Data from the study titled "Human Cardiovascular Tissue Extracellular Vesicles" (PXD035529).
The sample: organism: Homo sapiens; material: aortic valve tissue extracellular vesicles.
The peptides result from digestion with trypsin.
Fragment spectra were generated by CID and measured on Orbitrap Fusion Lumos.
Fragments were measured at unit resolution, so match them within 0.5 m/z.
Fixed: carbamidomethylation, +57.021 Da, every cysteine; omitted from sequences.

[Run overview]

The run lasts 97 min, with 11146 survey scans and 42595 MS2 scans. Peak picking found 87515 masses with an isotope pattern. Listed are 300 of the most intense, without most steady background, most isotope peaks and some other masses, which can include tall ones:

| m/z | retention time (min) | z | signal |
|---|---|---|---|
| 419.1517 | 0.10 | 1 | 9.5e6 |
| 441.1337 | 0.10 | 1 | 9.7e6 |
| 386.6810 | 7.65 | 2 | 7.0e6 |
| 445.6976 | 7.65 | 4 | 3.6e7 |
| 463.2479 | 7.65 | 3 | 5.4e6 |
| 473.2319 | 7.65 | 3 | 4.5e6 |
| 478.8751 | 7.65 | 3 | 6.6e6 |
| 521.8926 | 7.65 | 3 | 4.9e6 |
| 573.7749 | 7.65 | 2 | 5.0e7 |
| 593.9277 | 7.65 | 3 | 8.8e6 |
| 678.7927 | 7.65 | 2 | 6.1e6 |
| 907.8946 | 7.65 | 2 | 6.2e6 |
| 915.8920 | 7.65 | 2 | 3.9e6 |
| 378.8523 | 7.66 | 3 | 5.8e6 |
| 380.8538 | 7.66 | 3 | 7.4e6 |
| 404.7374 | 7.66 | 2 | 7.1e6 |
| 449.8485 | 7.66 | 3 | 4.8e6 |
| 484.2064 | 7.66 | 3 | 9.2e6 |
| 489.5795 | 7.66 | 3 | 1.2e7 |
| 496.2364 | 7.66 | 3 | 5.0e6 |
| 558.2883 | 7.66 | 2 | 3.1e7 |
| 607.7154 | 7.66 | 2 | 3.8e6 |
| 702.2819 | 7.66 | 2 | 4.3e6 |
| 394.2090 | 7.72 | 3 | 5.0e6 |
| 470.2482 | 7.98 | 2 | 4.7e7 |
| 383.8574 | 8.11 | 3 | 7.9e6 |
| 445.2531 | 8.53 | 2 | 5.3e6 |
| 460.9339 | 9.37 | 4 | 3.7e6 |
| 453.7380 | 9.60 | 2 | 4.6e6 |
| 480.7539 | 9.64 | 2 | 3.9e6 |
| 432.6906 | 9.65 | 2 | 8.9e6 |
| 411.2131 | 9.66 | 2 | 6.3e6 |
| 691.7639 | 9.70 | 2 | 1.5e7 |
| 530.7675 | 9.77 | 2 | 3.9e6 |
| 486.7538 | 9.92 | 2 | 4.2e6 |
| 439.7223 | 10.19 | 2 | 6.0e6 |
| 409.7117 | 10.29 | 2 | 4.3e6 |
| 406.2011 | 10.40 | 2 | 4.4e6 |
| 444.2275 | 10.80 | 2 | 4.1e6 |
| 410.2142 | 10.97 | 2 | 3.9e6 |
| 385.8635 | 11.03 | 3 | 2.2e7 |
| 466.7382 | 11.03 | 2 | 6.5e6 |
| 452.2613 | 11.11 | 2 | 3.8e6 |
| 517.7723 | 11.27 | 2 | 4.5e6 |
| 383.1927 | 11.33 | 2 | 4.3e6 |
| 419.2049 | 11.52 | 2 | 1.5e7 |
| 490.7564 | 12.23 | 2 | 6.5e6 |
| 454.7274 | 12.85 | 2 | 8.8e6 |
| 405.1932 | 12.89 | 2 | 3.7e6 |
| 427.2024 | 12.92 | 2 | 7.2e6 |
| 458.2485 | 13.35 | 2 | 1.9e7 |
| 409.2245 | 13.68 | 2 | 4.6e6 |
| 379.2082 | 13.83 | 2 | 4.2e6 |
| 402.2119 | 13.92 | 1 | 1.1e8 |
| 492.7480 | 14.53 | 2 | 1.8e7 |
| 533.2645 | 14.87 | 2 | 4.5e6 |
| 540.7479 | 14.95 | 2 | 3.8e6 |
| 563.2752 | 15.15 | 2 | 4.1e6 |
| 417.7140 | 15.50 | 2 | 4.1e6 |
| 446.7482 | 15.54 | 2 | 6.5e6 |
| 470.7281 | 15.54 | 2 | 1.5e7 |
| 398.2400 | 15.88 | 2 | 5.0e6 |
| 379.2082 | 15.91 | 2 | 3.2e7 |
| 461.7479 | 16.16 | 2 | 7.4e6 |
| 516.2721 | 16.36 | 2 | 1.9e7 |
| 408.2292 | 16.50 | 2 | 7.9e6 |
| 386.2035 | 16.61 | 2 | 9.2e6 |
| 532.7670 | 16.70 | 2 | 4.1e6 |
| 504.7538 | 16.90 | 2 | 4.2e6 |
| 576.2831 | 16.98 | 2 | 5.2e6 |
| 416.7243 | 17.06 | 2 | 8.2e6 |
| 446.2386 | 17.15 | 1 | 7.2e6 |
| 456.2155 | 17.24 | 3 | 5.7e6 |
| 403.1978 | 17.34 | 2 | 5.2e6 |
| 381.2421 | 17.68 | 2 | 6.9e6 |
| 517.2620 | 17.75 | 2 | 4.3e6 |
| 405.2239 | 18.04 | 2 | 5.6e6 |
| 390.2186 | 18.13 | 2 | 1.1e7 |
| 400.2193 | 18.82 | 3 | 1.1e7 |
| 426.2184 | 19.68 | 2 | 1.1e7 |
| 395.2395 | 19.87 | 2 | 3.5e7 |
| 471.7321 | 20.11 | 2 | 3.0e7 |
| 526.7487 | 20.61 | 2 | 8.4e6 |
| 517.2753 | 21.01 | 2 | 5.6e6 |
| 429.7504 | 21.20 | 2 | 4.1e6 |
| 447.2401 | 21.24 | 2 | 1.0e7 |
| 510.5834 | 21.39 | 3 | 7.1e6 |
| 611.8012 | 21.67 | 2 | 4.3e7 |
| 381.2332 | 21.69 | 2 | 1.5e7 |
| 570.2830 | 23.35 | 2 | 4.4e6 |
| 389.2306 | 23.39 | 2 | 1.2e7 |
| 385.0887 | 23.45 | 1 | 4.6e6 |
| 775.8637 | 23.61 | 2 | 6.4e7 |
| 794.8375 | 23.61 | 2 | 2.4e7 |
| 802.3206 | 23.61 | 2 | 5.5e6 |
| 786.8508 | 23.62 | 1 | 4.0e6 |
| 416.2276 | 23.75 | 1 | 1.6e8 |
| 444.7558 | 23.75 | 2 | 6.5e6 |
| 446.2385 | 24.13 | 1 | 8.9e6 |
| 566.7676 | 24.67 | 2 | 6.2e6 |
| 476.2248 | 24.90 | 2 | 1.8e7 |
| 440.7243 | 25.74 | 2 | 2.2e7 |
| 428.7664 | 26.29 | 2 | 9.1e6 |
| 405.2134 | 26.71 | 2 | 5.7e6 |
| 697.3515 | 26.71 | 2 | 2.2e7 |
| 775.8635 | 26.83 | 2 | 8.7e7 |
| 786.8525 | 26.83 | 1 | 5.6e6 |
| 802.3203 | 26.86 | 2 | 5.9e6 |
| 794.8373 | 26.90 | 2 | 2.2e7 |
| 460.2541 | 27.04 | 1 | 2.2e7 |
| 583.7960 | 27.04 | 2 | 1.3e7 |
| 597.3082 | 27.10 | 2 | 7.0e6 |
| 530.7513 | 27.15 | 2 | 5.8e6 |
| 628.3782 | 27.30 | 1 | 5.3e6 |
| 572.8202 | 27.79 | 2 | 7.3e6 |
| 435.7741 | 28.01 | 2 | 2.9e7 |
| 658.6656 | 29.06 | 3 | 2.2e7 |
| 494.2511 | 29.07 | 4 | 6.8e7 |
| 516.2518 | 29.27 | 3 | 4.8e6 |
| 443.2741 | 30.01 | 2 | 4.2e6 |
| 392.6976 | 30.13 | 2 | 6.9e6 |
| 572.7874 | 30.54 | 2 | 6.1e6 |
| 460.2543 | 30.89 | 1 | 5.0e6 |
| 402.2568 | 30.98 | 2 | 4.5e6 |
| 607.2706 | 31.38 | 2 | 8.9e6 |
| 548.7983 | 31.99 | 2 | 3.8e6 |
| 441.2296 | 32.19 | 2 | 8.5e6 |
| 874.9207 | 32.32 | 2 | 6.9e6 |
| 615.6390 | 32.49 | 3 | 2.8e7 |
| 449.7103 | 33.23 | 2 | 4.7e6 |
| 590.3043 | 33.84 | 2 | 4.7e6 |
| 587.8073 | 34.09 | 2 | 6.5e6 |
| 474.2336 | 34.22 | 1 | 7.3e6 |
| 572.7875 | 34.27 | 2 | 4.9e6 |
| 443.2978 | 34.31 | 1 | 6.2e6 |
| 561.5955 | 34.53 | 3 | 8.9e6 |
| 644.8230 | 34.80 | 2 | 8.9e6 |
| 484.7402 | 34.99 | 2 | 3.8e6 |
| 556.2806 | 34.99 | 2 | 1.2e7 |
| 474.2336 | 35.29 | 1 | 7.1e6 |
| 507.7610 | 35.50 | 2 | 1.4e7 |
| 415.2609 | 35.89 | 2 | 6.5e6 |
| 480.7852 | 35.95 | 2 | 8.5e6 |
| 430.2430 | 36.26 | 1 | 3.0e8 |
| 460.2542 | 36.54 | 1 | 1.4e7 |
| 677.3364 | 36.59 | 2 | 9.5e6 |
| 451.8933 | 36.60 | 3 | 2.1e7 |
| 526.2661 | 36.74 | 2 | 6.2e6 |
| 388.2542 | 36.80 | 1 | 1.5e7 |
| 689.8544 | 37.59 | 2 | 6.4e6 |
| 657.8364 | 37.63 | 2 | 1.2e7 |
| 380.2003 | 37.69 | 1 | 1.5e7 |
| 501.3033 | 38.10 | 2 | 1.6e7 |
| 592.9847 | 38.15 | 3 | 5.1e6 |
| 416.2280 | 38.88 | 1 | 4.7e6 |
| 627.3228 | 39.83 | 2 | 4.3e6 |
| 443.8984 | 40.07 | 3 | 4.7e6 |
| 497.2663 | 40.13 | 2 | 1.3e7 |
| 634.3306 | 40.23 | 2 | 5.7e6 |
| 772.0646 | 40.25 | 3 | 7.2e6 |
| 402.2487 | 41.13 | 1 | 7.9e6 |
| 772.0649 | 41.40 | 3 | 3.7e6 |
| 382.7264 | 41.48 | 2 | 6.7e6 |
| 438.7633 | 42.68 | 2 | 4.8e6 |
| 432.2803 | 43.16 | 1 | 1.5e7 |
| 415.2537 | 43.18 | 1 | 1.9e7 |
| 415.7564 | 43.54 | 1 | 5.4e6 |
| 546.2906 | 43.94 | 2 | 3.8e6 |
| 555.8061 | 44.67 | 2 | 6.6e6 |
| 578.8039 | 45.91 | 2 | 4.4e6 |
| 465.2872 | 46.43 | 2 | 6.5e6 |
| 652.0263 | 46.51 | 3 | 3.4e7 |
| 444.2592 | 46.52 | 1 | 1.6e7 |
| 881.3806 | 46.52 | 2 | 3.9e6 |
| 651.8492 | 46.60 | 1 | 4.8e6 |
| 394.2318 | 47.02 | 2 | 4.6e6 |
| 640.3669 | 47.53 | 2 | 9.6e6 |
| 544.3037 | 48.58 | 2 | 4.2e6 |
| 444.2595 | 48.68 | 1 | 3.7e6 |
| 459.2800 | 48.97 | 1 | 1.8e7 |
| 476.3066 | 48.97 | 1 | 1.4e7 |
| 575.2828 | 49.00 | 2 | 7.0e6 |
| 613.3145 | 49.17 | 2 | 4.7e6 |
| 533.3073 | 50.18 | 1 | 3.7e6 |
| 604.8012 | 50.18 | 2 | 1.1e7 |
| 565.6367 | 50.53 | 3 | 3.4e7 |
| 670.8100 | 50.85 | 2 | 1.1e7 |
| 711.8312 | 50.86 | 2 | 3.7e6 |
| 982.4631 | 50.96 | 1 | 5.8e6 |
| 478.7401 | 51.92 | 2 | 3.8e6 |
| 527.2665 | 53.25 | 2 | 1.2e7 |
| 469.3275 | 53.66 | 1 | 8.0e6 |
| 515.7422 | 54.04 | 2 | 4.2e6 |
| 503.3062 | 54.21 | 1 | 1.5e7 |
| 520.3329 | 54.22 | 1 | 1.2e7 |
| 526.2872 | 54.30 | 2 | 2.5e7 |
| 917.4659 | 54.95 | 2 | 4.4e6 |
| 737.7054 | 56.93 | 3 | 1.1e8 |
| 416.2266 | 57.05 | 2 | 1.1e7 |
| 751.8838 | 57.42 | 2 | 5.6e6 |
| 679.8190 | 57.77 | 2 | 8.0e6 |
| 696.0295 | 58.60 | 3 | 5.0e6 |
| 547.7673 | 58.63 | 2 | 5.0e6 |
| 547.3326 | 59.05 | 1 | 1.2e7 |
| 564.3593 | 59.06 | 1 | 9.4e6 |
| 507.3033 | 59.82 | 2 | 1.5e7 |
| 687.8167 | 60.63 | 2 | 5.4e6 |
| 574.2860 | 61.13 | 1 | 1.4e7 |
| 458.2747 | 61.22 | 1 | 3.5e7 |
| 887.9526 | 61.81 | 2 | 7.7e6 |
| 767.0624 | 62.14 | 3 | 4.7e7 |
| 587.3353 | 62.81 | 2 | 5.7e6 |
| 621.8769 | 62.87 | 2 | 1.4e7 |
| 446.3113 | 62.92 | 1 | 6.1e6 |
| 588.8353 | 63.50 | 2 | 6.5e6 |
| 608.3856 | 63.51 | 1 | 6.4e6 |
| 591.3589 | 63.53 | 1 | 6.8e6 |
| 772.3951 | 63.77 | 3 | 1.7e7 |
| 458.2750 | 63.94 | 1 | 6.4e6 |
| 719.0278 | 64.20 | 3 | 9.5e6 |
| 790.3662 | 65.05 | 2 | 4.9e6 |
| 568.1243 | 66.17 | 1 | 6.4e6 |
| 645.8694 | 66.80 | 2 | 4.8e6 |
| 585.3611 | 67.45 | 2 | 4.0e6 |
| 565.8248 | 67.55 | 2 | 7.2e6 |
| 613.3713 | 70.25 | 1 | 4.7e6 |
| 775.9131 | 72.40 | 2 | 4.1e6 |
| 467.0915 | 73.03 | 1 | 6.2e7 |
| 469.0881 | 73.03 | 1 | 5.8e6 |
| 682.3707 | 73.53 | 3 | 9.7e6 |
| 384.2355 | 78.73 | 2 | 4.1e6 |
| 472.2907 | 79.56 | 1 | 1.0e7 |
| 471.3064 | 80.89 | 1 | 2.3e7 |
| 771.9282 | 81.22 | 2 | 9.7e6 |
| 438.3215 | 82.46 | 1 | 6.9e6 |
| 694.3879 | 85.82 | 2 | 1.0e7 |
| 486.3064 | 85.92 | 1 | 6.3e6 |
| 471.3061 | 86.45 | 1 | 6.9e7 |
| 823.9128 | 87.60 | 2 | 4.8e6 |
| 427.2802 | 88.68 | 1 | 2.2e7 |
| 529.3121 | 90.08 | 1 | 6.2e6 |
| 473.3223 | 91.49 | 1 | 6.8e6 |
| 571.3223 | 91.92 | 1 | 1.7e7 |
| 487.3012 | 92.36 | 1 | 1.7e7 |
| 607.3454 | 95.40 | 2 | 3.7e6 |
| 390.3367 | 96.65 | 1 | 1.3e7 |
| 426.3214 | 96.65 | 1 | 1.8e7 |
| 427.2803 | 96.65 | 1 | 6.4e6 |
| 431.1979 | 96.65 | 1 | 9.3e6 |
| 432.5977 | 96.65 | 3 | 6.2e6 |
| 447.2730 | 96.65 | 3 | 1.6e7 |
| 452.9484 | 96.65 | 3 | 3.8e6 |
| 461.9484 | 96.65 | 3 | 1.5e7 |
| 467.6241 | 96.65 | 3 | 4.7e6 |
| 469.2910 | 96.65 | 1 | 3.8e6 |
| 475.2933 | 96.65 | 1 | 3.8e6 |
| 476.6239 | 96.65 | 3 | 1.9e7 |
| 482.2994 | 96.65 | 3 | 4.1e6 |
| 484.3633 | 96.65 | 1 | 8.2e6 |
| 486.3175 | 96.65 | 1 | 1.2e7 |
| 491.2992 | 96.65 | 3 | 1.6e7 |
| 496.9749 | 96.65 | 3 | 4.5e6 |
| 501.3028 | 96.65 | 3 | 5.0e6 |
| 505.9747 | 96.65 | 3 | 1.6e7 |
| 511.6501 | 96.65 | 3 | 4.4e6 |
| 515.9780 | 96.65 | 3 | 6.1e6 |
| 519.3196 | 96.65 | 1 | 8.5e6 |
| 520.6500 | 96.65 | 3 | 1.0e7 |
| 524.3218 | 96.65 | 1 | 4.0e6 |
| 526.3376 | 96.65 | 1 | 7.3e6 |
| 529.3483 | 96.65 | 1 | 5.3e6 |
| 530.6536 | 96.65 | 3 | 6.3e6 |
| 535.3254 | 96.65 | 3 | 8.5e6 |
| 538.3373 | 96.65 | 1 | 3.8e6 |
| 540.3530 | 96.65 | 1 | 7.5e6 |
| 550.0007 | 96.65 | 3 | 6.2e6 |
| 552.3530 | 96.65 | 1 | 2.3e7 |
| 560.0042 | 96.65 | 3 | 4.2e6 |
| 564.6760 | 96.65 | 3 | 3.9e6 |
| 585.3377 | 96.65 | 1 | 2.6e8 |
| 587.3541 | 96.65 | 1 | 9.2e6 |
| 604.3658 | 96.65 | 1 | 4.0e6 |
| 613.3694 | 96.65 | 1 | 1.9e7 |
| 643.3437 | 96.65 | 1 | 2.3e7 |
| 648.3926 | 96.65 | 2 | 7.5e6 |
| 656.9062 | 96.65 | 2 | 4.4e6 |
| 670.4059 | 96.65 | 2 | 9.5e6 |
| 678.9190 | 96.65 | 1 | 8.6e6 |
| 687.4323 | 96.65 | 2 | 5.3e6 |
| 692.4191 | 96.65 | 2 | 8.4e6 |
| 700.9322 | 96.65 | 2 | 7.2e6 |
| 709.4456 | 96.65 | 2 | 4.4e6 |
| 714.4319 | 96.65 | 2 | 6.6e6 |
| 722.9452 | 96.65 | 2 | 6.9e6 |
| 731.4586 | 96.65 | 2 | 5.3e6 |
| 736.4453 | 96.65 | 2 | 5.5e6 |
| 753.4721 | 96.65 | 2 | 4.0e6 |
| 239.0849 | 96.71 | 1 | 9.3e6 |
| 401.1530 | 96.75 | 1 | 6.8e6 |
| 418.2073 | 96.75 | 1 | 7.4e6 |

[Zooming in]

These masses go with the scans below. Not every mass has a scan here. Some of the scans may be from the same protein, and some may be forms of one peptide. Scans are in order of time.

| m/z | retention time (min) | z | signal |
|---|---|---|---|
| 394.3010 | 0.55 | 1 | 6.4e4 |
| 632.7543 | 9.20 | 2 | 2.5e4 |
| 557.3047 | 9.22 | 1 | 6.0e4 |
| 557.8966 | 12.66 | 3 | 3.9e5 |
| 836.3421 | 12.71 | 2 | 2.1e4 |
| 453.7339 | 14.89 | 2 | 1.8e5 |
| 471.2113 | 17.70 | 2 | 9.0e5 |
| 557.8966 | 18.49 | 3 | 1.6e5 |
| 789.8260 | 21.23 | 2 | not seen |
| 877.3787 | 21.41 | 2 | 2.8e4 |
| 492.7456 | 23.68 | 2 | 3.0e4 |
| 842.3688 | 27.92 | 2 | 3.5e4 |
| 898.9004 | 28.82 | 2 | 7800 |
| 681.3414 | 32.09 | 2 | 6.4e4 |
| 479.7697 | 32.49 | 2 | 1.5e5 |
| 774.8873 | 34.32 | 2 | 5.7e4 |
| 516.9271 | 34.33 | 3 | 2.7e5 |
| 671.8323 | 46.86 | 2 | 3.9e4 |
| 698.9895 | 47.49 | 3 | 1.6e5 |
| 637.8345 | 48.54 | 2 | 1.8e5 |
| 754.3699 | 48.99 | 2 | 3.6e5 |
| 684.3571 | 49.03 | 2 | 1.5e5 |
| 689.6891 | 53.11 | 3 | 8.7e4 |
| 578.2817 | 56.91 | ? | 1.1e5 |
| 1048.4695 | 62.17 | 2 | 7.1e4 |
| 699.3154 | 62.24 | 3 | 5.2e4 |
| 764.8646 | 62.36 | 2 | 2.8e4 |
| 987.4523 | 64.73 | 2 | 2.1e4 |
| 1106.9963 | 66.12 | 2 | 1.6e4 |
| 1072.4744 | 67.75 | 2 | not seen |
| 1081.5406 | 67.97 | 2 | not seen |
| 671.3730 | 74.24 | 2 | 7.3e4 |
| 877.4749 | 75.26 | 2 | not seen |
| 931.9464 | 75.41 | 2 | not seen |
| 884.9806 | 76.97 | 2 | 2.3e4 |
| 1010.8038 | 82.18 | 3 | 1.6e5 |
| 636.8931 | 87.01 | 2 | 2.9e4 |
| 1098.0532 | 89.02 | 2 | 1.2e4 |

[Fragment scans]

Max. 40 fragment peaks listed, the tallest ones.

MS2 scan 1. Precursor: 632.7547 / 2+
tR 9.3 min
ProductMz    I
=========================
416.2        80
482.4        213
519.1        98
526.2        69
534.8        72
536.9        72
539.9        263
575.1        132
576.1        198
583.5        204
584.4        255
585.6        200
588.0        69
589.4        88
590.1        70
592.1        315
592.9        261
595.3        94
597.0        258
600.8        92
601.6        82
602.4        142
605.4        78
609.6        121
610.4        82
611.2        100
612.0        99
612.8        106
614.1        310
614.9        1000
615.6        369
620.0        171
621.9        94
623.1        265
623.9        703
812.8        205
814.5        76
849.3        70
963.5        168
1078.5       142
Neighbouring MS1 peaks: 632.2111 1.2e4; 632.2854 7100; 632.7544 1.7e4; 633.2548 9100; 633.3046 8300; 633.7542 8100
Suggested sequence: ADDPTM(+31.99)GEGPDK (confidence 40%)
Protein: Syntaxin-binding protein 1 (STXBP1, P61764), if the peptide is right
Labelled peaks: 623.9 (p-H2O(2+)) | 539.9 (y10(2+)) | 584.4 (y6-H2O) | 482.4 (b5-H2O or y9(2+)) | 963.5 (y9) | 602.4 (y6) | 1078.5 (y10) | 416.2 (y4)

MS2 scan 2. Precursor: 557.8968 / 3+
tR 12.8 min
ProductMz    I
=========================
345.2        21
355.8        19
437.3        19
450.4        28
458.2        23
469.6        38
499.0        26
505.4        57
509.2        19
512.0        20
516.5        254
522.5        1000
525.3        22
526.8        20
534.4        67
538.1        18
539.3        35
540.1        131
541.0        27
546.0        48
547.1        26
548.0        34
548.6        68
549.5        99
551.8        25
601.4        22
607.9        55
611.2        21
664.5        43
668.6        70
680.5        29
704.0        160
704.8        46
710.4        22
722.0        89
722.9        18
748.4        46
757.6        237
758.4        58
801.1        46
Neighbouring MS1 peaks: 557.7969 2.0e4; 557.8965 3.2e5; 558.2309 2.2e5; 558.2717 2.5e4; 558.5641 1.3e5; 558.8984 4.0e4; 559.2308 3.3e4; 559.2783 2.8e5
Suggested sequence: ASQGM(+15.99)TAWTEEECR (confidence 90%)
Protein: Isoform 3 of Mesoderm induction early response protein 3 (MIER3, Q7Z3K6-3)
Labelled peaks: 757.6 (y12(2+)) | 540.1 (b10(2+)) | 505.4 (y7(2+)) | 801.1 (y13(2+))

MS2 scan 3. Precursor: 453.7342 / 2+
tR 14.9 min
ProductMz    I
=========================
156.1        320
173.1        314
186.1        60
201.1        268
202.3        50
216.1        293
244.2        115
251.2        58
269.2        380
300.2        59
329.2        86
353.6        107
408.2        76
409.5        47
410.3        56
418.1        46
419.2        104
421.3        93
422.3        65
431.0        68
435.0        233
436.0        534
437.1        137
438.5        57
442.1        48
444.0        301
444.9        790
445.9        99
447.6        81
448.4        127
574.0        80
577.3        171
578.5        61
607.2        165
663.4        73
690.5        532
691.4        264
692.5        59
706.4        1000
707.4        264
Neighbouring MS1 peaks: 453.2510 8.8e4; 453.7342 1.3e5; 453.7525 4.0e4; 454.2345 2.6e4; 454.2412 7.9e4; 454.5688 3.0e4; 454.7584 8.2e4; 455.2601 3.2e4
Suggested sequence: SLVM(+31.99)EAPK (confidence 90%)
Protein: Delta-sarcoglycan (SGCD, Q92629)
Labelled peaks: 706.4 (y6) | 444.9 (p-H2O(2+)) | 173.1 (a2) | 201.1 (b2) | 707.4 (y6+i) | 607.2 (y5) | 244.2 (y2) | 353.6 (y6(2+)) | 663.4 (b6) | 300.2 (b3) | 410.3 (y7(2+))

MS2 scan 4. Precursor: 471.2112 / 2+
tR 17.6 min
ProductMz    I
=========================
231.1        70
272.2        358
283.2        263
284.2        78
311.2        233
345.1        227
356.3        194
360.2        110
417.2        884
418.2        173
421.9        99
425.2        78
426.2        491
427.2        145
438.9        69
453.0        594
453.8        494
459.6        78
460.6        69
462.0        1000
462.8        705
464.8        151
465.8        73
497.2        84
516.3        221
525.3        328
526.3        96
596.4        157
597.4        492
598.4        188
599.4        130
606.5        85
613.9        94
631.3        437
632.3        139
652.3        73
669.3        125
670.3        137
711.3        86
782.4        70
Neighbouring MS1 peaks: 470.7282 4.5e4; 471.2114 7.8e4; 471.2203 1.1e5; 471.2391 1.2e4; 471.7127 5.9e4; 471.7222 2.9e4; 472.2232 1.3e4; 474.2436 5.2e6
Suggested sequence: M(+31.99)FDVGGQR (confidence 85%)
Protein: Guanine nucleotide-binding protein G(i) subunit alpha-2 (GNAI2, P04899) (or a close relative)
Labelled peaks: 462.0 (p-H2O(2+)) | 417.2 (y4) | 426.2 (b3) | 631.3 (y6) | 525.3 (b4) | 283.2 (a2) | 311.2 (b2) | 516.3 (y5) | 418.2 (y4+i) | 427.2 (b3+i) | 632.3 (y6+i) | 360.2 (y3) | 526.3 (b4+i) | 497.2 (a4)

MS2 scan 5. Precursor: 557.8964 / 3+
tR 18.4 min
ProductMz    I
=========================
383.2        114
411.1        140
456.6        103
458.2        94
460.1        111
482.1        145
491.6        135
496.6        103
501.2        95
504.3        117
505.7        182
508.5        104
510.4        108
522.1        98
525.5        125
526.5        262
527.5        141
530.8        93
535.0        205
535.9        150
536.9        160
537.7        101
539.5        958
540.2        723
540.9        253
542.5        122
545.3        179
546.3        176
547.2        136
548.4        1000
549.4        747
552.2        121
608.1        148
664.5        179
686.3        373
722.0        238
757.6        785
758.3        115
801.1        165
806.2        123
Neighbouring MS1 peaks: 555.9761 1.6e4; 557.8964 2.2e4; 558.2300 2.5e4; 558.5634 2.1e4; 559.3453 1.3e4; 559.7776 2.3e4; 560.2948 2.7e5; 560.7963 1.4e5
Same precursor as scan 2, but 6 min later. Shared peaks include scan 2's b10(2+), y12(2+) and y13(2+).
Suggested sequence: ASQGM(+15.99)TAWTEEECR (confidence 98%)
Protein: Isoform 3 of Mesoderm induction early response protein 3 (MIER3, Q7Z3K6-3)
Labelled peaks: 757.6 (y12(2+)) | 540.2 (b10(2+)) | 801.1 (y13(2+)) | 552.2 (p-H2O(3+))

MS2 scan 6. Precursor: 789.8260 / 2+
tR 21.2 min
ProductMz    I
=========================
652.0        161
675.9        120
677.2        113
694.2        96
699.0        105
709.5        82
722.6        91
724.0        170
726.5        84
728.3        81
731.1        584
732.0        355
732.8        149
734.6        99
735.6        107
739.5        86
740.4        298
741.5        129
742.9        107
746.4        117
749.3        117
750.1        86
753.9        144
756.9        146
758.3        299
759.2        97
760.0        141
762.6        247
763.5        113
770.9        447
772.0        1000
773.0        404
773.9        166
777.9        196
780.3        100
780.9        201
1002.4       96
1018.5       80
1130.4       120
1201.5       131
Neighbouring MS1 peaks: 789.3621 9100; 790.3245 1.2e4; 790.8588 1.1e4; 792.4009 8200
Suggested sequence: M(+31.99)LTAQDM(+15.99)SYDEAR (confidence 40%)
Protein: Spectrin beta chain, non-erythrocytic 1 (SPTBN1, Q01082), if the peptide is right
Labelled peaks: 740.4 (y6) | 780.9 (p-H2O(2+)) | 652.0 (y11(2+)) | 1201.5 (y10) | 741.5 (y6+i) | 1130.4 (y9) | 1002.4 (y8)

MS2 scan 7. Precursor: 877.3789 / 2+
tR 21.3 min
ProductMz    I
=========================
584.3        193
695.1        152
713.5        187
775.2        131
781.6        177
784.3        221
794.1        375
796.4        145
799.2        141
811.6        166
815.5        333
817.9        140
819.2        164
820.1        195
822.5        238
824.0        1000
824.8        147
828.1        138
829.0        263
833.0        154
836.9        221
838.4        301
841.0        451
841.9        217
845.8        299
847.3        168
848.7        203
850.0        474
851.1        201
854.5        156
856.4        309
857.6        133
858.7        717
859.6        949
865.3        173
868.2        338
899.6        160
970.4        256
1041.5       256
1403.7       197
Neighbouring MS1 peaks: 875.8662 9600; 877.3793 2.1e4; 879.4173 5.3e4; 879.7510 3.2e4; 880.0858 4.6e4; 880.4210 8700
Suggested sequence: GVEINAEAGNM(+31.99)EATCR (confidence 40%)
Protein: Delta-sarcoglycan (SGCD, Q92629), if the peptide is right
Labelled peaks: 868.2 (p-H2O(2+)) | 970.4 (y8) | 1041.5 (y9) | 784.3 (b8) | 584.3 (b6) | 713.5 (b7) | 799.2 (y6)

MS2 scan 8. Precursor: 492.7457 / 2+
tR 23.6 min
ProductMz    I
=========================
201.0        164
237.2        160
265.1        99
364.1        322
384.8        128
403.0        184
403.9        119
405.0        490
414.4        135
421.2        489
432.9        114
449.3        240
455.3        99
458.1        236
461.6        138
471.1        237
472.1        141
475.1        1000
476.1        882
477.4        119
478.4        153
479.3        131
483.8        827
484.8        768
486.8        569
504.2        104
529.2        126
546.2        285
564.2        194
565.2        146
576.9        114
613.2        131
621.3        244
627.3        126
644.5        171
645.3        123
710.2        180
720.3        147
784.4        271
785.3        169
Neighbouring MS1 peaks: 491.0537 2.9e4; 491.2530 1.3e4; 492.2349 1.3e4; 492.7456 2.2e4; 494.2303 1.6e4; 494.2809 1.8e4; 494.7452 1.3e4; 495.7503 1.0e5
Suggested sequence: AEM(+31.99)TVFVR (confidence 30%)
Protein: Heme-binding protein 2 (HEBP2, Q9Y5Z4), if the peptide is right
Labelled peaks: 483.8 (p-H2O(2+)) | 421.2 (y3) | 364.1 (b3) | 546.2 (b5-H2O) | 784.4 (y6) | 621.3 (y5) | 564.2 (b5) | 785.3 (y6+i) | 201.0 (b2)

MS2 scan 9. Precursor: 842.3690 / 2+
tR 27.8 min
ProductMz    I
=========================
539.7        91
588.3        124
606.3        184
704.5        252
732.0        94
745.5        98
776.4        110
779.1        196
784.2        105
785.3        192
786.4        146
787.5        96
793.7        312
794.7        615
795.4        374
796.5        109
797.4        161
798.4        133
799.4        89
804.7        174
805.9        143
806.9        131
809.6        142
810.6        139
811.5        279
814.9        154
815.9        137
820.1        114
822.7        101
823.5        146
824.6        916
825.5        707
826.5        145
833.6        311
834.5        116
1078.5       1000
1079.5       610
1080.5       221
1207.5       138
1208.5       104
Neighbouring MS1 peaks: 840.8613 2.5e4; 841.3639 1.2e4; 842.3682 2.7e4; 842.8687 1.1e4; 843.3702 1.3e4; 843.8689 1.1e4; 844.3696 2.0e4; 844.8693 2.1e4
Suggested sequence: FESLEPEM(+31.99)NNQASR (confidence 40%)
Protein: Spectrin beta chain, non-erythrocytic 1 (SPTBN1, Q01082), if the peptide is right
Labelled peaks: 1078.5 (y9) | 1079.5 (y9+i) | 833.6 (p-H2O(2+)) | 704.5 (y12(2+)) | 606.3 (b5) | 1207.5 (y10) | 588.3 (b5-H2O) | 1208.5 (y10+i)

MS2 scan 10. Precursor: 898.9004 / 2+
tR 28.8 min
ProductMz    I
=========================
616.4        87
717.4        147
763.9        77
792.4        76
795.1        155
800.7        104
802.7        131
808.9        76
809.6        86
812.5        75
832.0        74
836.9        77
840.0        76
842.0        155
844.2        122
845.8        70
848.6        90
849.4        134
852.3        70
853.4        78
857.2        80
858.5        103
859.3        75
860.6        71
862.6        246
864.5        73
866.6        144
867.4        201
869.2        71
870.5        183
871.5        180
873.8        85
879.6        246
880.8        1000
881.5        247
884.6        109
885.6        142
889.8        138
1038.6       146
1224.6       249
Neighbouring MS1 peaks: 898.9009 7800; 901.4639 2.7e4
Suggested sequence: EDAQEGETGYTLQEAR (confidence 90%)
Protein: Phage structural protein (NCTC503_02171, A0A4V6KEY6, Hathewaya histolytica)
Labelled peaks: 1224.6 (y11) | 717.4 (y6) | 1038.6 (y9) | 616.4 (y5)

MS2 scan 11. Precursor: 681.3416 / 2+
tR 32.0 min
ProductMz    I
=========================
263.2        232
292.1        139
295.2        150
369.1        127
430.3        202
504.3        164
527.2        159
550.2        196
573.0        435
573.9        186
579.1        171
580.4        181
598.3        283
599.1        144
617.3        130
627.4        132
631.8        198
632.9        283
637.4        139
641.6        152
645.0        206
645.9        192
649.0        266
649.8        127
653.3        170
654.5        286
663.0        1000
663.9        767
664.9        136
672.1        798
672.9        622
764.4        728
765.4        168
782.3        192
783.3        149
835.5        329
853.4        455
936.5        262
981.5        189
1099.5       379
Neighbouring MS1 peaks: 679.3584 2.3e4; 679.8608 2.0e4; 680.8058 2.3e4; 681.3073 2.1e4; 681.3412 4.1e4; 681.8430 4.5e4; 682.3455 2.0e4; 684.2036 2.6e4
Suggested sequence: VYYTAGYNSPVK (confidence 99%)
Protein: Heme-binding protein 2 (HEBP2, Q9Y5Z4)
Labelled peaks: 672.1 (p-H2O(2+)) | 764.4 (y7) | 1099.5 (y10) | 835.5 (y8) | 598.3 (b5) | 936.5 (y9) | 263.2 (b2) | 430.3 (y4) | 631.8 (y11(2+)) | 550.2 (y10(2+)) | 580.4 (b5-H2O) | 765.4 (y7+i) | 527.2 (b4) | 599.1 (b5+i) | 637.4 (b6-H2O)

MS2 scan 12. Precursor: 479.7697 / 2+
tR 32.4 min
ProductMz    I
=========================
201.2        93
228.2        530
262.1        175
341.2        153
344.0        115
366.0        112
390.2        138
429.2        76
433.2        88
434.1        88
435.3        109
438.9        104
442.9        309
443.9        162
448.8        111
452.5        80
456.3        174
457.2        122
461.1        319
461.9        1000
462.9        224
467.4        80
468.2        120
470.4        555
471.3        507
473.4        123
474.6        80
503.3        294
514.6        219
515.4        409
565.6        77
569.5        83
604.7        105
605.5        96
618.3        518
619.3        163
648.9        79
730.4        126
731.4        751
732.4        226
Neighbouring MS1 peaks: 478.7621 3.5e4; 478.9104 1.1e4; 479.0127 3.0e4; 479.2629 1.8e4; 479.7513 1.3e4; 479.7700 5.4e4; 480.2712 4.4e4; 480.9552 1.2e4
Suggested sequence: LNIDLQSR (confidence 99%)
Protein: Phage structural protein (NCTC503_02171, A0A4V6KEY6, Hathewaya histolytica)
Labelled peaks: 731.4 (y6) | 228.2 (b2) | 618.3 (y5) | 503.3 (y4) | 732.4 (y6+i) | 262.1 (y2) | 456.3 (b4) | 619.3 (y5+i) | 341.2 (b3) | 390.2 (y3)

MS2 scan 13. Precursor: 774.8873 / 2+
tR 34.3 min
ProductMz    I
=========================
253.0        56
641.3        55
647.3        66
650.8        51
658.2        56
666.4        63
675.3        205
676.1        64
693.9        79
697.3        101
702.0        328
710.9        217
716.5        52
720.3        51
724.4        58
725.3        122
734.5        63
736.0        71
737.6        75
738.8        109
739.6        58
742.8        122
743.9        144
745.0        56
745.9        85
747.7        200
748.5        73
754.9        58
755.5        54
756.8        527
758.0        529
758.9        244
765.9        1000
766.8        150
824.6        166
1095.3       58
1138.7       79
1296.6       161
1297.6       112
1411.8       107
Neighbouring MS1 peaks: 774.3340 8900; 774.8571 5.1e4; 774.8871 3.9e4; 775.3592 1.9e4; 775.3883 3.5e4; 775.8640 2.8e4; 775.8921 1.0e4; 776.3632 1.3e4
Suggested sequence: HDSASNISYSLNIK (confidence 90%)
Protein: Collagenase ColG (colG, Q9X721, Hathewaya histolytica)
Labelled peaks: 765.9 (p-H2O(2+)) | 702.0 (b13(2+)) | 824.6 (y7) | 1296.6 (y12) | 725.3 (b7) | 1297.6 (y12+i) | 1411.8 (y13) | 697.3 (a7 or y13-H2O(2+)) | 1138.7 (y10) | 737.6 (y6) | 253.0 (b2)

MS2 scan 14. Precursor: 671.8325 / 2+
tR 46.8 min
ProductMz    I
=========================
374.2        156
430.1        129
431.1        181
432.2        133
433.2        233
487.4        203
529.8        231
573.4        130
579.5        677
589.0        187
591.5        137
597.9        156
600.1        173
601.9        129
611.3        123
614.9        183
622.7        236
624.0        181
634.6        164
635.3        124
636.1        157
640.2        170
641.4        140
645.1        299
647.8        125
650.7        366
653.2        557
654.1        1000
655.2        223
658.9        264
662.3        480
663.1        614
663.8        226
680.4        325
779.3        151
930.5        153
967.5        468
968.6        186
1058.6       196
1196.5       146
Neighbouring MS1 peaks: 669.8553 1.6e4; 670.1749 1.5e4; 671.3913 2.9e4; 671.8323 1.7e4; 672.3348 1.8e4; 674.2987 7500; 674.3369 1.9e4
Suggested sequence: EFVSTVM(+31.99)EQLK (confidence 40%)
Protein: Integrin alpha-M (ITGAM, P11215), if the peptide is right
Labelled peaks: 663.1 (p-H2O(2+)) | 967.5 (y8) | 680.4 (y5) | 968.6 (y8+i) | 779.3 (y6) | 1196.5 (b10)

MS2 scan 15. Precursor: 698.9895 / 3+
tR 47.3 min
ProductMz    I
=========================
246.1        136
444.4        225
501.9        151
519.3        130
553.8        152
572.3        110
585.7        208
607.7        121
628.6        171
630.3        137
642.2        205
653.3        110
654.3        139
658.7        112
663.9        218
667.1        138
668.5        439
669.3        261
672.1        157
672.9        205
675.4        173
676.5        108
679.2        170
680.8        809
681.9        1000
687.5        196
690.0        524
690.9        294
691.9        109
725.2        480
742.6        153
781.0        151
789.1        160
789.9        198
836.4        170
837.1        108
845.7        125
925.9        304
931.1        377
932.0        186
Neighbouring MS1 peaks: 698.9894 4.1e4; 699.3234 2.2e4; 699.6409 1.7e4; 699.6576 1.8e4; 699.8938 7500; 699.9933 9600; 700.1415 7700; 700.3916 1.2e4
Suggested sequence: AM(+31.99)GNLQIDFADPSRADDAR (confidence 85%)
Protein: Guanine nucleotide-binding protein G(i) subunit alpha-2 (GNAI2, P04899)
Labelled peaks: 725.2 (y13(2+)) | 668.5 (y12(2+)) | 931.1 (y17(2+)) | 444.4 (y8(2+)) | 789.1 (y14(2+)) | 501.9 (y9(2+)) | 630.3 (b6-NH3) | 246.1 (y2) | 519.3 (b5) | 845.7 (y15(2+)) | 653.3 (b12(2+))

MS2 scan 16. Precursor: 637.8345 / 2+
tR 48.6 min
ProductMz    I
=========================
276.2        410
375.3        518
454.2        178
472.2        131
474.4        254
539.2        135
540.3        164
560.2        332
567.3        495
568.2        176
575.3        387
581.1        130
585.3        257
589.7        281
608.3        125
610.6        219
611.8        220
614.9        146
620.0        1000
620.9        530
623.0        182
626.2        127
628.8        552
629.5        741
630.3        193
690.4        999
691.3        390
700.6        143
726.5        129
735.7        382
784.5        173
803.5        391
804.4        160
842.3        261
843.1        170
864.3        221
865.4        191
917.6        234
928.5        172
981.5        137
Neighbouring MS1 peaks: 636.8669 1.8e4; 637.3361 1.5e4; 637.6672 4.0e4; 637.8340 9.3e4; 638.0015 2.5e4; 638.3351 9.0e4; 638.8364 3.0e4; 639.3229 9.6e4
Suggested sequence: EDLNLDTVVTR (confidence 99%)
Protein: Phage structural protein (NCTC503_02171, A0A4V6KEY6, Hathewaya histolytica)
Labelled peaks: 690.4 (y6) | 628.8 (p-H2O(2+)) | 375.3 (y3) | 567.3 (b5-H2O) | 276.2 (y2) | 803.5 (y7) | 691.3 (y6+i) | 575.3 (y5) | 585.3 (b5) | 474.4 (y4) | 917.6 (y8) | 454.2 (b4-H2O) | 804.4 (y7+i) | 981.5 (b9-H2O) | 472.2 (b4)

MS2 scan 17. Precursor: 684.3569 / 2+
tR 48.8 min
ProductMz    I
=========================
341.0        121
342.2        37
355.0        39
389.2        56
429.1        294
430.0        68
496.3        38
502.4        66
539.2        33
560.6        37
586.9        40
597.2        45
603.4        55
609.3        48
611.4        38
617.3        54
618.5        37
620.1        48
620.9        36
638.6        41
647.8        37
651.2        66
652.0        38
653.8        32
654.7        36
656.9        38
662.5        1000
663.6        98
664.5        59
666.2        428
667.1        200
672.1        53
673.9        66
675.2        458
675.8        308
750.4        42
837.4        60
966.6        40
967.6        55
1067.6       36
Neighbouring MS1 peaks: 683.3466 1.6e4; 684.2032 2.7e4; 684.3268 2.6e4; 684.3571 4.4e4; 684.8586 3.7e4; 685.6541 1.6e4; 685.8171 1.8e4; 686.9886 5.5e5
Suggested sequence: GATATESFTIEIK (confidence 99%)
Protein: Collagenase ColG (colG, Q9X721, Hathewaya histolytica)
Labelled peaks: 675.2 (p-H2O(2+)) | 502.4 (y4) | 837.4 (y7) | 389.2 (y3) | 603.4 (y5) | 750.4 (y6) | 966.6 (y8) | 1067.6 (y9)

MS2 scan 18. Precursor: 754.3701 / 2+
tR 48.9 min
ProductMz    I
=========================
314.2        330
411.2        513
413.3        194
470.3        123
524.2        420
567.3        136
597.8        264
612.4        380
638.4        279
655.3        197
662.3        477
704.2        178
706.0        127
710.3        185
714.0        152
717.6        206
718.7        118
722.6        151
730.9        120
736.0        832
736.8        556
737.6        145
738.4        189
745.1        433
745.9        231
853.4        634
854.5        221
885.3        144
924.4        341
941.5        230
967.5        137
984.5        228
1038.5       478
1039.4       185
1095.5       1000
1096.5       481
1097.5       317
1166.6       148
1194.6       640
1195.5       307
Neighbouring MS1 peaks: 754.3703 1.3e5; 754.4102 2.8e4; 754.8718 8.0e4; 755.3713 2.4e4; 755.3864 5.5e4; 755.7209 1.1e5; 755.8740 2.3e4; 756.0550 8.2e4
Suggested sequence: ALEVGNADDVLTM(+31.99)K (confidence 90%)
Protein: Collagenase ColG (colG, Q9X721, Hathewaya histolytica)
Labelled peaks: 1095.5 (y10) | 1194.6 (y11) | 853.4 (y7) | 411.2 (y3) | 1096.5 (y10+i) | 1038.5 (y9) | 662.3 (y12(2+)) | 745.1 (p-H2O(2+)) | 524.2 (y4) | 924.4 (y8) | 314.2 (b3) | 1195.5 (y11+i) | 638.4 (b7-NH3) | 597.8 (y11(2+)) | 984.5 (b10) | 854.5 (y7+i) | 655.3 (b7) | 413.3 (b4) | 738.4 (y6) | 1039.4 (y9+i) | 885.3 (b9) | 967.5 (b10-NH3) | 567.3 (b6-NH3) | 470.3 (b5)

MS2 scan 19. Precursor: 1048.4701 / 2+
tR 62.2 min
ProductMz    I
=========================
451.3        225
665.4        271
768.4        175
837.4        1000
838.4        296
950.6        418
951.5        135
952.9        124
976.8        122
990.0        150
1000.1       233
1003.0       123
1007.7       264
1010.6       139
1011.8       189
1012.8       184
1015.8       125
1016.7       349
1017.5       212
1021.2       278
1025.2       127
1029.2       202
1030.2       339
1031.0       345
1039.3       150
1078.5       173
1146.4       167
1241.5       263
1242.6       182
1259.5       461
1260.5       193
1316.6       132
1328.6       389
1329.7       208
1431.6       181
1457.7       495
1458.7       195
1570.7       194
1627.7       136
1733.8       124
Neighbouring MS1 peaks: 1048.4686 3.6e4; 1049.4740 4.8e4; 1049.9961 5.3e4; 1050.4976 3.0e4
Suggested sequence: M(+15.99)SQYLESM(+31.99)QIGDTIEFR (confidence 90%)
Protein: NADH-cytochrome b5 reductase 3 (CYB5R3, P00387)
Labelled peaks: 837.4 (y7) | 1457.7 (y12) | 1259.5 (b10) | 950.6 (y8) | 1328.6 (y11) | 665.4 (y5) | 1241.5 (y10 or b10-H2O) | 451.3 (y3) | 1329.7 (y11+i) | 1458.7 (y12+i) | 1570.7 (y13) | 1260.5 (b10+i) | 1431.6 (b12) | 768.4 (b6) | 1078.5 (y9) | 1146.4 (b9) | 1039.3 (p-H2O(2+)) | 1627.7 (b14-H2O) | 951.5 (y8+i) | 1316.6 (b11) | 1733.8 (y14)

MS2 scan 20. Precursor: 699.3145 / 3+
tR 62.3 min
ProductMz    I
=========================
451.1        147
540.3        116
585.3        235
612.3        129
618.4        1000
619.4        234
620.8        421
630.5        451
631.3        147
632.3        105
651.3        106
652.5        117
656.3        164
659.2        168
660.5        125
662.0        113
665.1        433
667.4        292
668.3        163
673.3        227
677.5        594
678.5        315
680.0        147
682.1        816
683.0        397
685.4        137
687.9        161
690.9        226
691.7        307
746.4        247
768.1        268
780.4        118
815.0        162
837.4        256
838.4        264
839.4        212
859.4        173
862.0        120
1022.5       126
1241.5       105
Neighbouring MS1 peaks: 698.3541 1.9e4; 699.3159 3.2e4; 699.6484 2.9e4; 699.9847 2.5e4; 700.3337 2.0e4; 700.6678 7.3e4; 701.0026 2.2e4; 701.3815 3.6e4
Suggested sequence: M(+15.99)SQYLESM(+31.99)QIGDTIEFR (confidence 35%)
Protein: NADH-cytochrome b5 reductase 3 (CYB5R3, P00387), if the peptide is right
Labelled peaks: 630.5 (b10(2+)) | 665.1 (y5) | 768.1 (b6) | 837.4 (y7) | 451.1 (y3) | 612.3 (y10-H2O(2+)) | 780.4 (y6) | 1241.5 (y10)

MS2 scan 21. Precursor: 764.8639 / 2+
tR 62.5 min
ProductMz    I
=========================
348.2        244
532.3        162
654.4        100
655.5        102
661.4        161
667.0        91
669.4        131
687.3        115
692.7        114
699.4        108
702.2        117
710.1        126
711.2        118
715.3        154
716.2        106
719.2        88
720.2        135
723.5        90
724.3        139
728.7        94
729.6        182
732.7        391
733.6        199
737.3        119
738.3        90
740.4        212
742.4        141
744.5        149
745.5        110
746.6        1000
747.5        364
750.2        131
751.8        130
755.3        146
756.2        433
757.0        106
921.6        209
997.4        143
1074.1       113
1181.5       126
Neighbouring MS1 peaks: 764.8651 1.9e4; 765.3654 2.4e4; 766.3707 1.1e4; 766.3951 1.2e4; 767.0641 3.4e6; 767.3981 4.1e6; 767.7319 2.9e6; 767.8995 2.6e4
Suggested sequence: VTDEM(+31.99)FLEALNSK (confidence 85%)
Protein: Unconventional myosin-Id (MYO1D, O94832)
Labelled peaks: 756.2 (p-H2O(2+)) | 348.2 (y3) | 921.6 (y8) | 532.3 (y5) | 661.4 (y6) | 715.3 (y12(2+)) | 755.3 (b6) | 997.4 (b8) | 1181.5 (b10) | 737.3 (b6-H2O)

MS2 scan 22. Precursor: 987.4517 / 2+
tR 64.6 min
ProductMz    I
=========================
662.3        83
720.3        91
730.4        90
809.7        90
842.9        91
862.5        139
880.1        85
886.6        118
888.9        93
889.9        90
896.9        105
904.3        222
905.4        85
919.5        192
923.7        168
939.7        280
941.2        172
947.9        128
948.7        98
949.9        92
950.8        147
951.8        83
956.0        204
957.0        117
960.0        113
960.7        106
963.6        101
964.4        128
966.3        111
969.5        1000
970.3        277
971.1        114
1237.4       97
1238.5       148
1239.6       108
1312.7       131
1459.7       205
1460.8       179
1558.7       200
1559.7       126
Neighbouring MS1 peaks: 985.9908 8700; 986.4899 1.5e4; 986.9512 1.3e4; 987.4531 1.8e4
Suggested sequence: NNSVVFYDWEGTEEVGK selected as M+1 (confidence 85%)
Protein: Phage structural protein (NCTC503_02171, A0A4V6KEY6, Hathewaya histolytica)
Labelled peaks: 939.7 (b8) | 1459.7 (y12) | 1558.7 (y13) | 1460.8 (y12+i) | 1312.7 (y11) | 1559.7 (y13+i) | 730.4 (y12(2+)) | 662.3 (y6)

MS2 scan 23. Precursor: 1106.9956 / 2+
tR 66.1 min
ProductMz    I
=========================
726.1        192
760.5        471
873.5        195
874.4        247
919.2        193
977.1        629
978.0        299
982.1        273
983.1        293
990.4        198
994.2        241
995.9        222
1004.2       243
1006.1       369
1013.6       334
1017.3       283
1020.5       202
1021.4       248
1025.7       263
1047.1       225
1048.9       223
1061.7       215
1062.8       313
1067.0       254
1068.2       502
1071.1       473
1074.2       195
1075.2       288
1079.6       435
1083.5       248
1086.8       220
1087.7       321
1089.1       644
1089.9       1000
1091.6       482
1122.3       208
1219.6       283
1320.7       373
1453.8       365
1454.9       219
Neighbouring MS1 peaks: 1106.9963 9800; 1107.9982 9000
Suggested sequence: M(+31.99)PPYDEQTQAFIDAAQEAR (confidence 40%)
Protein: Glucosidase 2 subunit beta (PRKCSH, P14314), if the peptide is right
Labelled peaks: 977.1 (y17(2+)) | 1091.6 (y10) | 760.5 (y7) | 1320.7 (y12) | 1453.8 (b12) | 1219.6 (y11) | 1025.7 (y18(2+)) | 1454.9 (b12+i) | 1020.5 (y9) | 873.5 (y8)

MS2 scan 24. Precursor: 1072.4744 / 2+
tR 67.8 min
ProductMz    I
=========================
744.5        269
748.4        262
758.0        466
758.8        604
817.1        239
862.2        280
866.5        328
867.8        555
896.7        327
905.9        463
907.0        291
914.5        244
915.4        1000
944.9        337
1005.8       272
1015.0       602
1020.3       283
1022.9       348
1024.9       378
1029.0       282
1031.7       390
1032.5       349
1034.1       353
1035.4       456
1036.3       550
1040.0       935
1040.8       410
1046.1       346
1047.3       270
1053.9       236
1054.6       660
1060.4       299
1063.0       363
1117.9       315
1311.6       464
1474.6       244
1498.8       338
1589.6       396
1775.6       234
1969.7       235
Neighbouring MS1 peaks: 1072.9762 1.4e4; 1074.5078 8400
Suggested sequence: APEAWDYGQGFVNEEM(+31.99)IR (confidence 25%)
Protein: NADH-cytochrome b5 reductase 3 (CYB5R3, P00387), if the peptide is right
Labelled peaks: 1311.6 (y11) | 1589.6 (y13) | 1047.3 (a10) | 1474.6 (y12) | 1969.7 (b17) | 1775.6 (y14)

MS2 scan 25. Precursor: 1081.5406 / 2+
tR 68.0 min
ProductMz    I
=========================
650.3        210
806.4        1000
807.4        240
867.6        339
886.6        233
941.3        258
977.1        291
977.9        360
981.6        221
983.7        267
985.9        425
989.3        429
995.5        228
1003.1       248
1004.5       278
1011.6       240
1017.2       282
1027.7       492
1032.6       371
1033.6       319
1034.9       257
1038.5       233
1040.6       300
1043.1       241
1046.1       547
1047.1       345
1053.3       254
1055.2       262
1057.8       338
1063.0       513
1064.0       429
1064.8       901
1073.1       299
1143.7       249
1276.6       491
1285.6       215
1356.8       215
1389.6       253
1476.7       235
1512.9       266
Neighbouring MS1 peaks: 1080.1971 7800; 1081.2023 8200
Suggested sequence: VIESTQDLGNDLAGVM(+31.99)ALQR (confidence 40%)
Protein: Spectrin beta chain, non-erythrocytic 1 (SPTBN1, Q01082), if the peptide is right
Labelled peaks: 806.4 (y7) | 1276.6 (y12) | 867.6 (y16(2+)) | 1057.8 (b10) | 1512.9 (b15) | 1389.6 (y13) | 807.4 (y7+i) | 886.6 (b8) | 1356.8 (b13) | 1285.6 (b12) | 650.3 (y5)

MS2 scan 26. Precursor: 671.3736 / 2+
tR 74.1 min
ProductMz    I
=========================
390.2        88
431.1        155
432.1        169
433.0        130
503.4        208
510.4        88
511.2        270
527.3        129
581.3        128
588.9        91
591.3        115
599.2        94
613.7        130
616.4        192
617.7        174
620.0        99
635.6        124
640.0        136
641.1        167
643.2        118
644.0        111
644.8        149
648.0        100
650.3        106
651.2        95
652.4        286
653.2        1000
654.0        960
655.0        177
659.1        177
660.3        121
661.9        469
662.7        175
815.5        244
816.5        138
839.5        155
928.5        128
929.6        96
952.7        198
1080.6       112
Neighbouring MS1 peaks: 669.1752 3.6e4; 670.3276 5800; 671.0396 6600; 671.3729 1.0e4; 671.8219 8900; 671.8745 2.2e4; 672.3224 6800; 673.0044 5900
Suggested sequence: DNALLAQLIQDK (confidence 99%)
Protein: Syntaxin-binding protein 1 (STXBP1, P61764)
Labelled peaks: 661.9 (p-H2O(2+)) | 815.5 (y7) | 503.4 (y4) | 952.7 (b9) | 616.4 (y5) | 839.5 (b8) | 816.5 (y7+i) | 527.3 (b5) | 581.3 (b6-NH3) | 928.5 (y8) | 1080.6 (b10) | 929.6 (y8+i) | 390.2 (y3)

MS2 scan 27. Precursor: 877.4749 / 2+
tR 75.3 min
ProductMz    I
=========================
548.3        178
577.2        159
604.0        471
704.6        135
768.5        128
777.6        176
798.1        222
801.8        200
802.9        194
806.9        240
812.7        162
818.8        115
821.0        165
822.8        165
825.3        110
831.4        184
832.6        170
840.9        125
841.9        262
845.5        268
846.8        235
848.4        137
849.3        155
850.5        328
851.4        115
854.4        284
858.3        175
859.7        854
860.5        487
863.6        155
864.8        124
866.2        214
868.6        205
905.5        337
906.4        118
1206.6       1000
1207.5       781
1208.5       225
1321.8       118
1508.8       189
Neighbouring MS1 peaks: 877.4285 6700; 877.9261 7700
Suggested sequence: AVVYSN(+0.98)TIQSIM(+15.99)AIVK (confidence 75%)
Protein: Guanine nucleotide-binding protein G(i) subunit alpha-2 (GNAI2, P04899), if the peptide is right
Labelled peaks: 905.5 (y8) | 841.9 (y15(2+)) | 868.6 (p-H2O(2+)) | 1508.8 (b14) | 831.4 (b8-H2O) | 777.6 (y7) | 577.2 (y5) | 849.3 (b8) | 1321.8 (y12) | 906.4 (y8+i)

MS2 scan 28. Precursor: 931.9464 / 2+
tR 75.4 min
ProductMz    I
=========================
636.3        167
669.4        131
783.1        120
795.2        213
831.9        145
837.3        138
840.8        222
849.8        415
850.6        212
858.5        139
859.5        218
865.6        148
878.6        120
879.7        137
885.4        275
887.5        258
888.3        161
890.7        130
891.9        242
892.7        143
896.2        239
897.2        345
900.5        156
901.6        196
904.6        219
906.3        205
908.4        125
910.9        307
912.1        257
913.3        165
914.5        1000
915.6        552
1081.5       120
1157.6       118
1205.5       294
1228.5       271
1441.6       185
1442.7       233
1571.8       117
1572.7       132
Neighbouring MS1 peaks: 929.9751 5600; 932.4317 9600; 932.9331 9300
Suggested sequence: TGYGKYLM(+15.99)DIAVGSDEK (confidence 50%)
Protein: Glucose-1-phosphate thymidylyltransferase (SAMN02745248_01785, A0A1M6PSI3, Hathewaya proteolytica), if the peptide is right
Labelled peaks: none made

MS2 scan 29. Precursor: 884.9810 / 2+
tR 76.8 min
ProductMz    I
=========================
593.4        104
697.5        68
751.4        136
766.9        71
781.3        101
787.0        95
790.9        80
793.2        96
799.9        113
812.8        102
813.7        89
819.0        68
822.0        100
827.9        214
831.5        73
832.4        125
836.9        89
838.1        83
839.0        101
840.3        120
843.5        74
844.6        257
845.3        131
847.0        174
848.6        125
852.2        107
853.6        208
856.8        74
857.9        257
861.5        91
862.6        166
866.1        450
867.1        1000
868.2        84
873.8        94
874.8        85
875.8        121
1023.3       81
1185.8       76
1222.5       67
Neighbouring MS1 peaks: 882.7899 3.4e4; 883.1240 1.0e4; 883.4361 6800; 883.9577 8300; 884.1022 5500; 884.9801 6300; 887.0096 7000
Suggested sequence: AVVYSNTIQSIM(+31.99)AIVK (confidence 25%)
Protein: Guanine nucleotide-binding protein G(i) subunit alpha-2 (GNAI2, P04899), if the peptide is right
Labelled peaks: 848.6 (b8) | 799.9 (y14(2+)) | 593.4 (y5) | 831.5 (b8-NH3)

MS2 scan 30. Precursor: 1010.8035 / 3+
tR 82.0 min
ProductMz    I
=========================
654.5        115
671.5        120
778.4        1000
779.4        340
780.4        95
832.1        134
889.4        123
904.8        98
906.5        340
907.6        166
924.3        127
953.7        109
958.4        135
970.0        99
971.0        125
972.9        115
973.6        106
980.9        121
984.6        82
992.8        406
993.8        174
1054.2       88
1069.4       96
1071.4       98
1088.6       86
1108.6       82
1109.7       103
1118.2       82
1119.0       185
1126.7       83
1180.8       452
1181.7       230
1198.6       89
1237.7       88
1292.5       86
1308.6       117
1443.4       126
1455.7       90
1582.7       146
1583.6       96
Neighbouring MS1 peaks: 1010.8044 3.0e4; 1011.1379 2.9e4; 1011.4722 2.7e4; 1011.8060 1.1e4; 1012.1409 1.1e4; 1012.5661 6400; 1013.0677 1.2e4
Suggested sequence: VSVVANTPSGPVEAFDFDEYQP(+15.99)EM(+15.99)LEK (confidence 35%)
Protein: Collagen alpha-3(VI) chain (COL6A3, P12111), if the peptide is right
Labelled peaks: 778.4 (y6) | 1180.8 (y20(2+)) | 779.4 (y6+i) | 906.5 (y7) | 907.6 (y7+i) | 889.4 (y7-NH3) | 671.5 (b7) | 1308.6 (b14) | 1069.4 (y8) | 1455.7 (b15) | 1198.6 (y9) | 1237.7 (b13) | 1054.2 (b20-H2O(2+)) | 1088.6 (y18(2+)) | 1108.6 (b12) | 1118.2 (b21-H2O(2+))

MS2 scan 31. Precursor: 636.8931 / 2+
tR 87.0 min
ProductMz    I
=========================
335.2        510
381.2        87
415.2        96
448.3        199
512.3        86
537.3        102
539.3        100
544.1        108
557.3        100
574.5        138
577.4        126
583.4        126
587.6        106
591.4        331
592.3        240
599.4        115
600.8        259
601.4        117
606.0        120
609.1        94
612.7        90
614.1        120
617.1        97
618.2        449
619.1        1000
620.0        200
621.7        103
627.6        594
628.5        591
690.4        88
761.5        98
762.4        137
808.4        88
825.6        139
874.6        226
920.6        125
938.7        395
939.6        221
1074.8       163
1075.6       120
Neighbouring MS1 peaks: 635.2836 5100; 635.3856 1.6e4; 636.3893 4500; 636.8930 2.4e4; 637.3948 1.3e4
Suggested sequence: VVSIIAELLSTK (confidence 99%)
Protein: Unconventional myosin-Id (MYO1D, O94832)
Labelled peaks: 627.6 (p-H2O(2+)) | 335.2 (y3) | 938.7 (b9) | 874.6 (y8) | 939.6 (b9+i) | 448.3 (y4) | 1074.8 (y10) | 825.6 (b8) | 583.4 (b6) | 920.6 (b9-H2O) | 1075.6 (y10+i) | 587.6 (y11(2+)) | 761.5 (y7) | 690.4 (y6) | 512.3 (b5)

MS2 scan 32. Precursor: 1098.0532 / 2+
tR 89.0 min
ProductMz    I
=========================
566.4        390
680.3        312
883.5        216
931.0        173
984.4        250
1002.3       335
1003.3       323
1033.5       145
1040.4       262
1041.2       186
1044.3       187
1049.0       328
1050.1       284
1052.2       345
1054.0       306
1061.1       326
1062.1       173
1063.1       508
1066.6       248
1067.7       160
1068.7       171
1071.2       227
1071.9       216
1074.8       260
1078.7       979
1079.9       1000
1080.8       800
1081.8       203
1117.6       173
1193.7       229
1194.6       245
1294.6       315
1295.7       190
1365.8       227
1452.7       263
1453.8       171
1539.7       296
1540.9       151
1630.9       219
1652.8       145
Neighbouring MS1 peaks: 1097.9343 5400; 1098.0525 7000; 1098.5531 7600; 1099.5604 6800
Suggested sequence: DGGTVILSSATDPTSLNPFFR (confidence 99%)
Protein: Putative oligopeptide ABC transporter oligopeptide-binding protein (appA, A0A4U9R3V3, Hathewaya histolytica)
Labelled peaks: 1078.7 (y9) | 566.4 (y4) | 1002.3 (b11) | 1294.6 (y11) | 680.3 (y5) | 1539.7 (y14) | 1452.7 (y13) | 1040.4 (y20(2+)) | 984.4 (b11-H2O) | 1193.7 (y10) | 1365.8 (y12) | 883.5 (b10-H2O or y16(2+)) | 1295.7 (y11+i) | 1117.6 (b12) | 1453.8 (y13+i) | 1540.9 (y14+i) | 1652.8 (y15)

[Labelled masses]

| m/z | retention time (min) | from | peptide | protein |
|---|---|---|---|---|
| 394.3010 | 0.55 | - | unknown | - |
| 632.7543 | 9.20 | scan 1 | ADDPTM(+31.99)GEGPDK (only a guess) | STXBP1, if the peptide is right |
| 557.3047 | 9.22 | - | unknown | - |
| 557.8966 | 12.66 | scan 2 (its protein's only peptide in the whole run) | ASQGM(+15.99)TAWTEEECR | MIER3 (rests on one peptide) |
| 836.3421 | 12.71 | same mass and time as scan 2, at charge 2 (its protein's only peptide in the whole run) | ASQGM(+15.99)TAWTEEECR | MIER3 (rests on one peptide) |
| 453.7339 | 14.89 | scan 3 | SLVM(+31.99)EAPK | SGCD |
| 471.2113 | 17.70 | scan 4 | M(+31.99)FDVGGQR | GNAI2 (or a close relative) |
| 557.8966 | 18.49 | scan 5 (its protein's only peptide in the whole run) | ASQGM(+15.99)TAWTEEECR | MIER3 (rests on one peptide) |
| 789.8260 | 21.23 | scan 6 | M(+31.99)LTAQDM(+15.99)SYDEAR (only a guess) | SPTBN1, if the peptide is right |
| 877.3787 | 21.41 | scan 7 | GVEINAEAGNM(+31.99)EATCR (only a guess) | SGCD, if the peptide is right |
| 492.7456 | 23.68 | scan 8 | AEM(+31.99)TVFVR (only a guess) | HEBP2, if the peptide is right |
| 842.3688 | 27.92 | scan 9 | FESLEPEM(+31.99)NNQASR (only a guess) | SPTBN1, if the peptide is right |
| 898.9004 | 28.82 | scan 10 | EDAQEGETGYTLQEAR | Phage structural protein (A0A4V6KEY6) |
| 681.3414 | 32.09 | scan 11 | VYYTAGYNSPVK | HEBP2 |
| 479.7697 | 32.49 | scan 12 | LNIDLQSR | Phage structural protein (A0A4V6KEY6) |
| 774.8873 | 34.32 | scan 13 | HDSASNISYSLNIK | colG |
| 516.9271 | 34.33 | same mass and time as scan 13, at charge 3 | HDSASNISYSLNIK | colG |
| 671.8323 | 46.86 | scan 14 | EFVSTVM(+31.99)EQLK (only a guess) | ITGAM, if the peptide is right |
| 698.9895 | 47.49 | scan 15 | AM(+31.99)GNLQIDFADPSRADDAR | GNAI2 |
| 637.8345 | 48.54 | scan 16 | EDLNLDTVVTR | Phage structural protein (A0A4V6KEY6) |
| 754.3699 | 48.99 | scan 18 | ALEVGNADDVLTM(+31.99)K | colG |
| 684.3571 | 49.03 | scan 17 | GATATESFTIEIK | colG |
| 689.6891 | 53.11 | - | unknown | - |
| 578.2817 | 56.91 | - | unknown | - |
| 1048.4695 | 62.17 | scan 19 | M(+15.99)SQYLESM(+31.99)QIGDTIEFR | CYB5R3 |
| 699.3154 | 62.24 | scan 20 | M(+15.99)SQYLESM(+31.99)QIGDTIEFR (only a guess) | CYB5R3, if the peptide is right |
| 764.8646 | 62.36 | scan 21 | VTDEM(+31.99)FLEALNSK | MYO1D |
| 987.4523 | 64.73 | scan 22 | NNSVVFYDWEGTEEVGK selected as M+1 | Phage structural protein (A0A4V6KEY6) |
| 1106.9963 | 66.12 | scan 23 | M(+31.99)PPYDEQTQAFIDAAQEAR (only a guess) | PRKCSH, if the peptide is right |
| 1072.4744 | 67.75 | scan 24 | APEAWDYGQGFVNEEM(+31.99)IR (only a guess) | CYB5R3, if the peptide is right |
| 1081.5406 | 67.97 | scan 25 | VIESTQDLGNDLAGVM(+31.99)ALQR (only a guess) | SPTBN1, if the peptide is right |
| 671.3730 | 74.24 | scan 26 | DNALLAQLIQDK | STXBP1 |
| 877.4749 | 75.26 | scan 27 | AVVYSN(+0.98)TIQSIM(+15.99)AIVK (uncertain) | GNAI2, if the peptide is right |
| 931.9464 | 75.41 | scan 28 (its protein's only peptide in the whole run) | TGYGKYLM(+15.99)DIAVGSDEK (only a guess) | Glucose-1-phosphate thymidylyltransferase (A0A1M6PSI3), if the peptide is right (rests on one peptide) |
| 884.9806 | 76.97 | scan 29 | AVVYSNTIQSIM(+31.99)AIVK (only a guess) | GNAI2, if the peptide is right |
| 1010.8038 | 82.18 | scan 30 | VSVVANTPSGPVEAFDFDEYQP(+15.99)EM(+15.99)LEK (only a guess) | COL6A3, if the peptide is right |
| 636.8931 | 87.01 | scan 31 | VVSIIAELLSTK | MYO1D |
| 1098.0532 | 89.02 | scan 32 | DGGTVILSSATDPTSLNPFFR | appA |

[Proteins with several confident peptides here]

- Scans 4 and 15: 2 peptides of Guanine nucleotide-binding protein G(i) subunit alpha-2 (GNAI2, P04899). These scans cover residues 87-105 and 199-206 of its 355 residues. 1 of the peptides could also come from a close relative. Scans 27 and 29 may belong here too.
- Scans 10, 12, 16 and 22: 4 peptides of Phage structural protein (NCTC503_02171, A0A4V6KEY6, Hathewaya histolytica). These scans cover residues 194-204, 247-262, 319-326 and 489-505 of its 814 residues.
- Scans 13, 17 and 18: 3 peptides of Collagenase ColG (colG, Q9X721, Hathewaya histolytica). These scans cover residues 458-471, 867-879 and 987-1000 of its 1118 residues.
- Scans 21 and 31: 2 peptides of Unconventional myosin-Id (MYO1D, O94832). These scans cover residues 296-307 and 466-478 of its 1006 residues.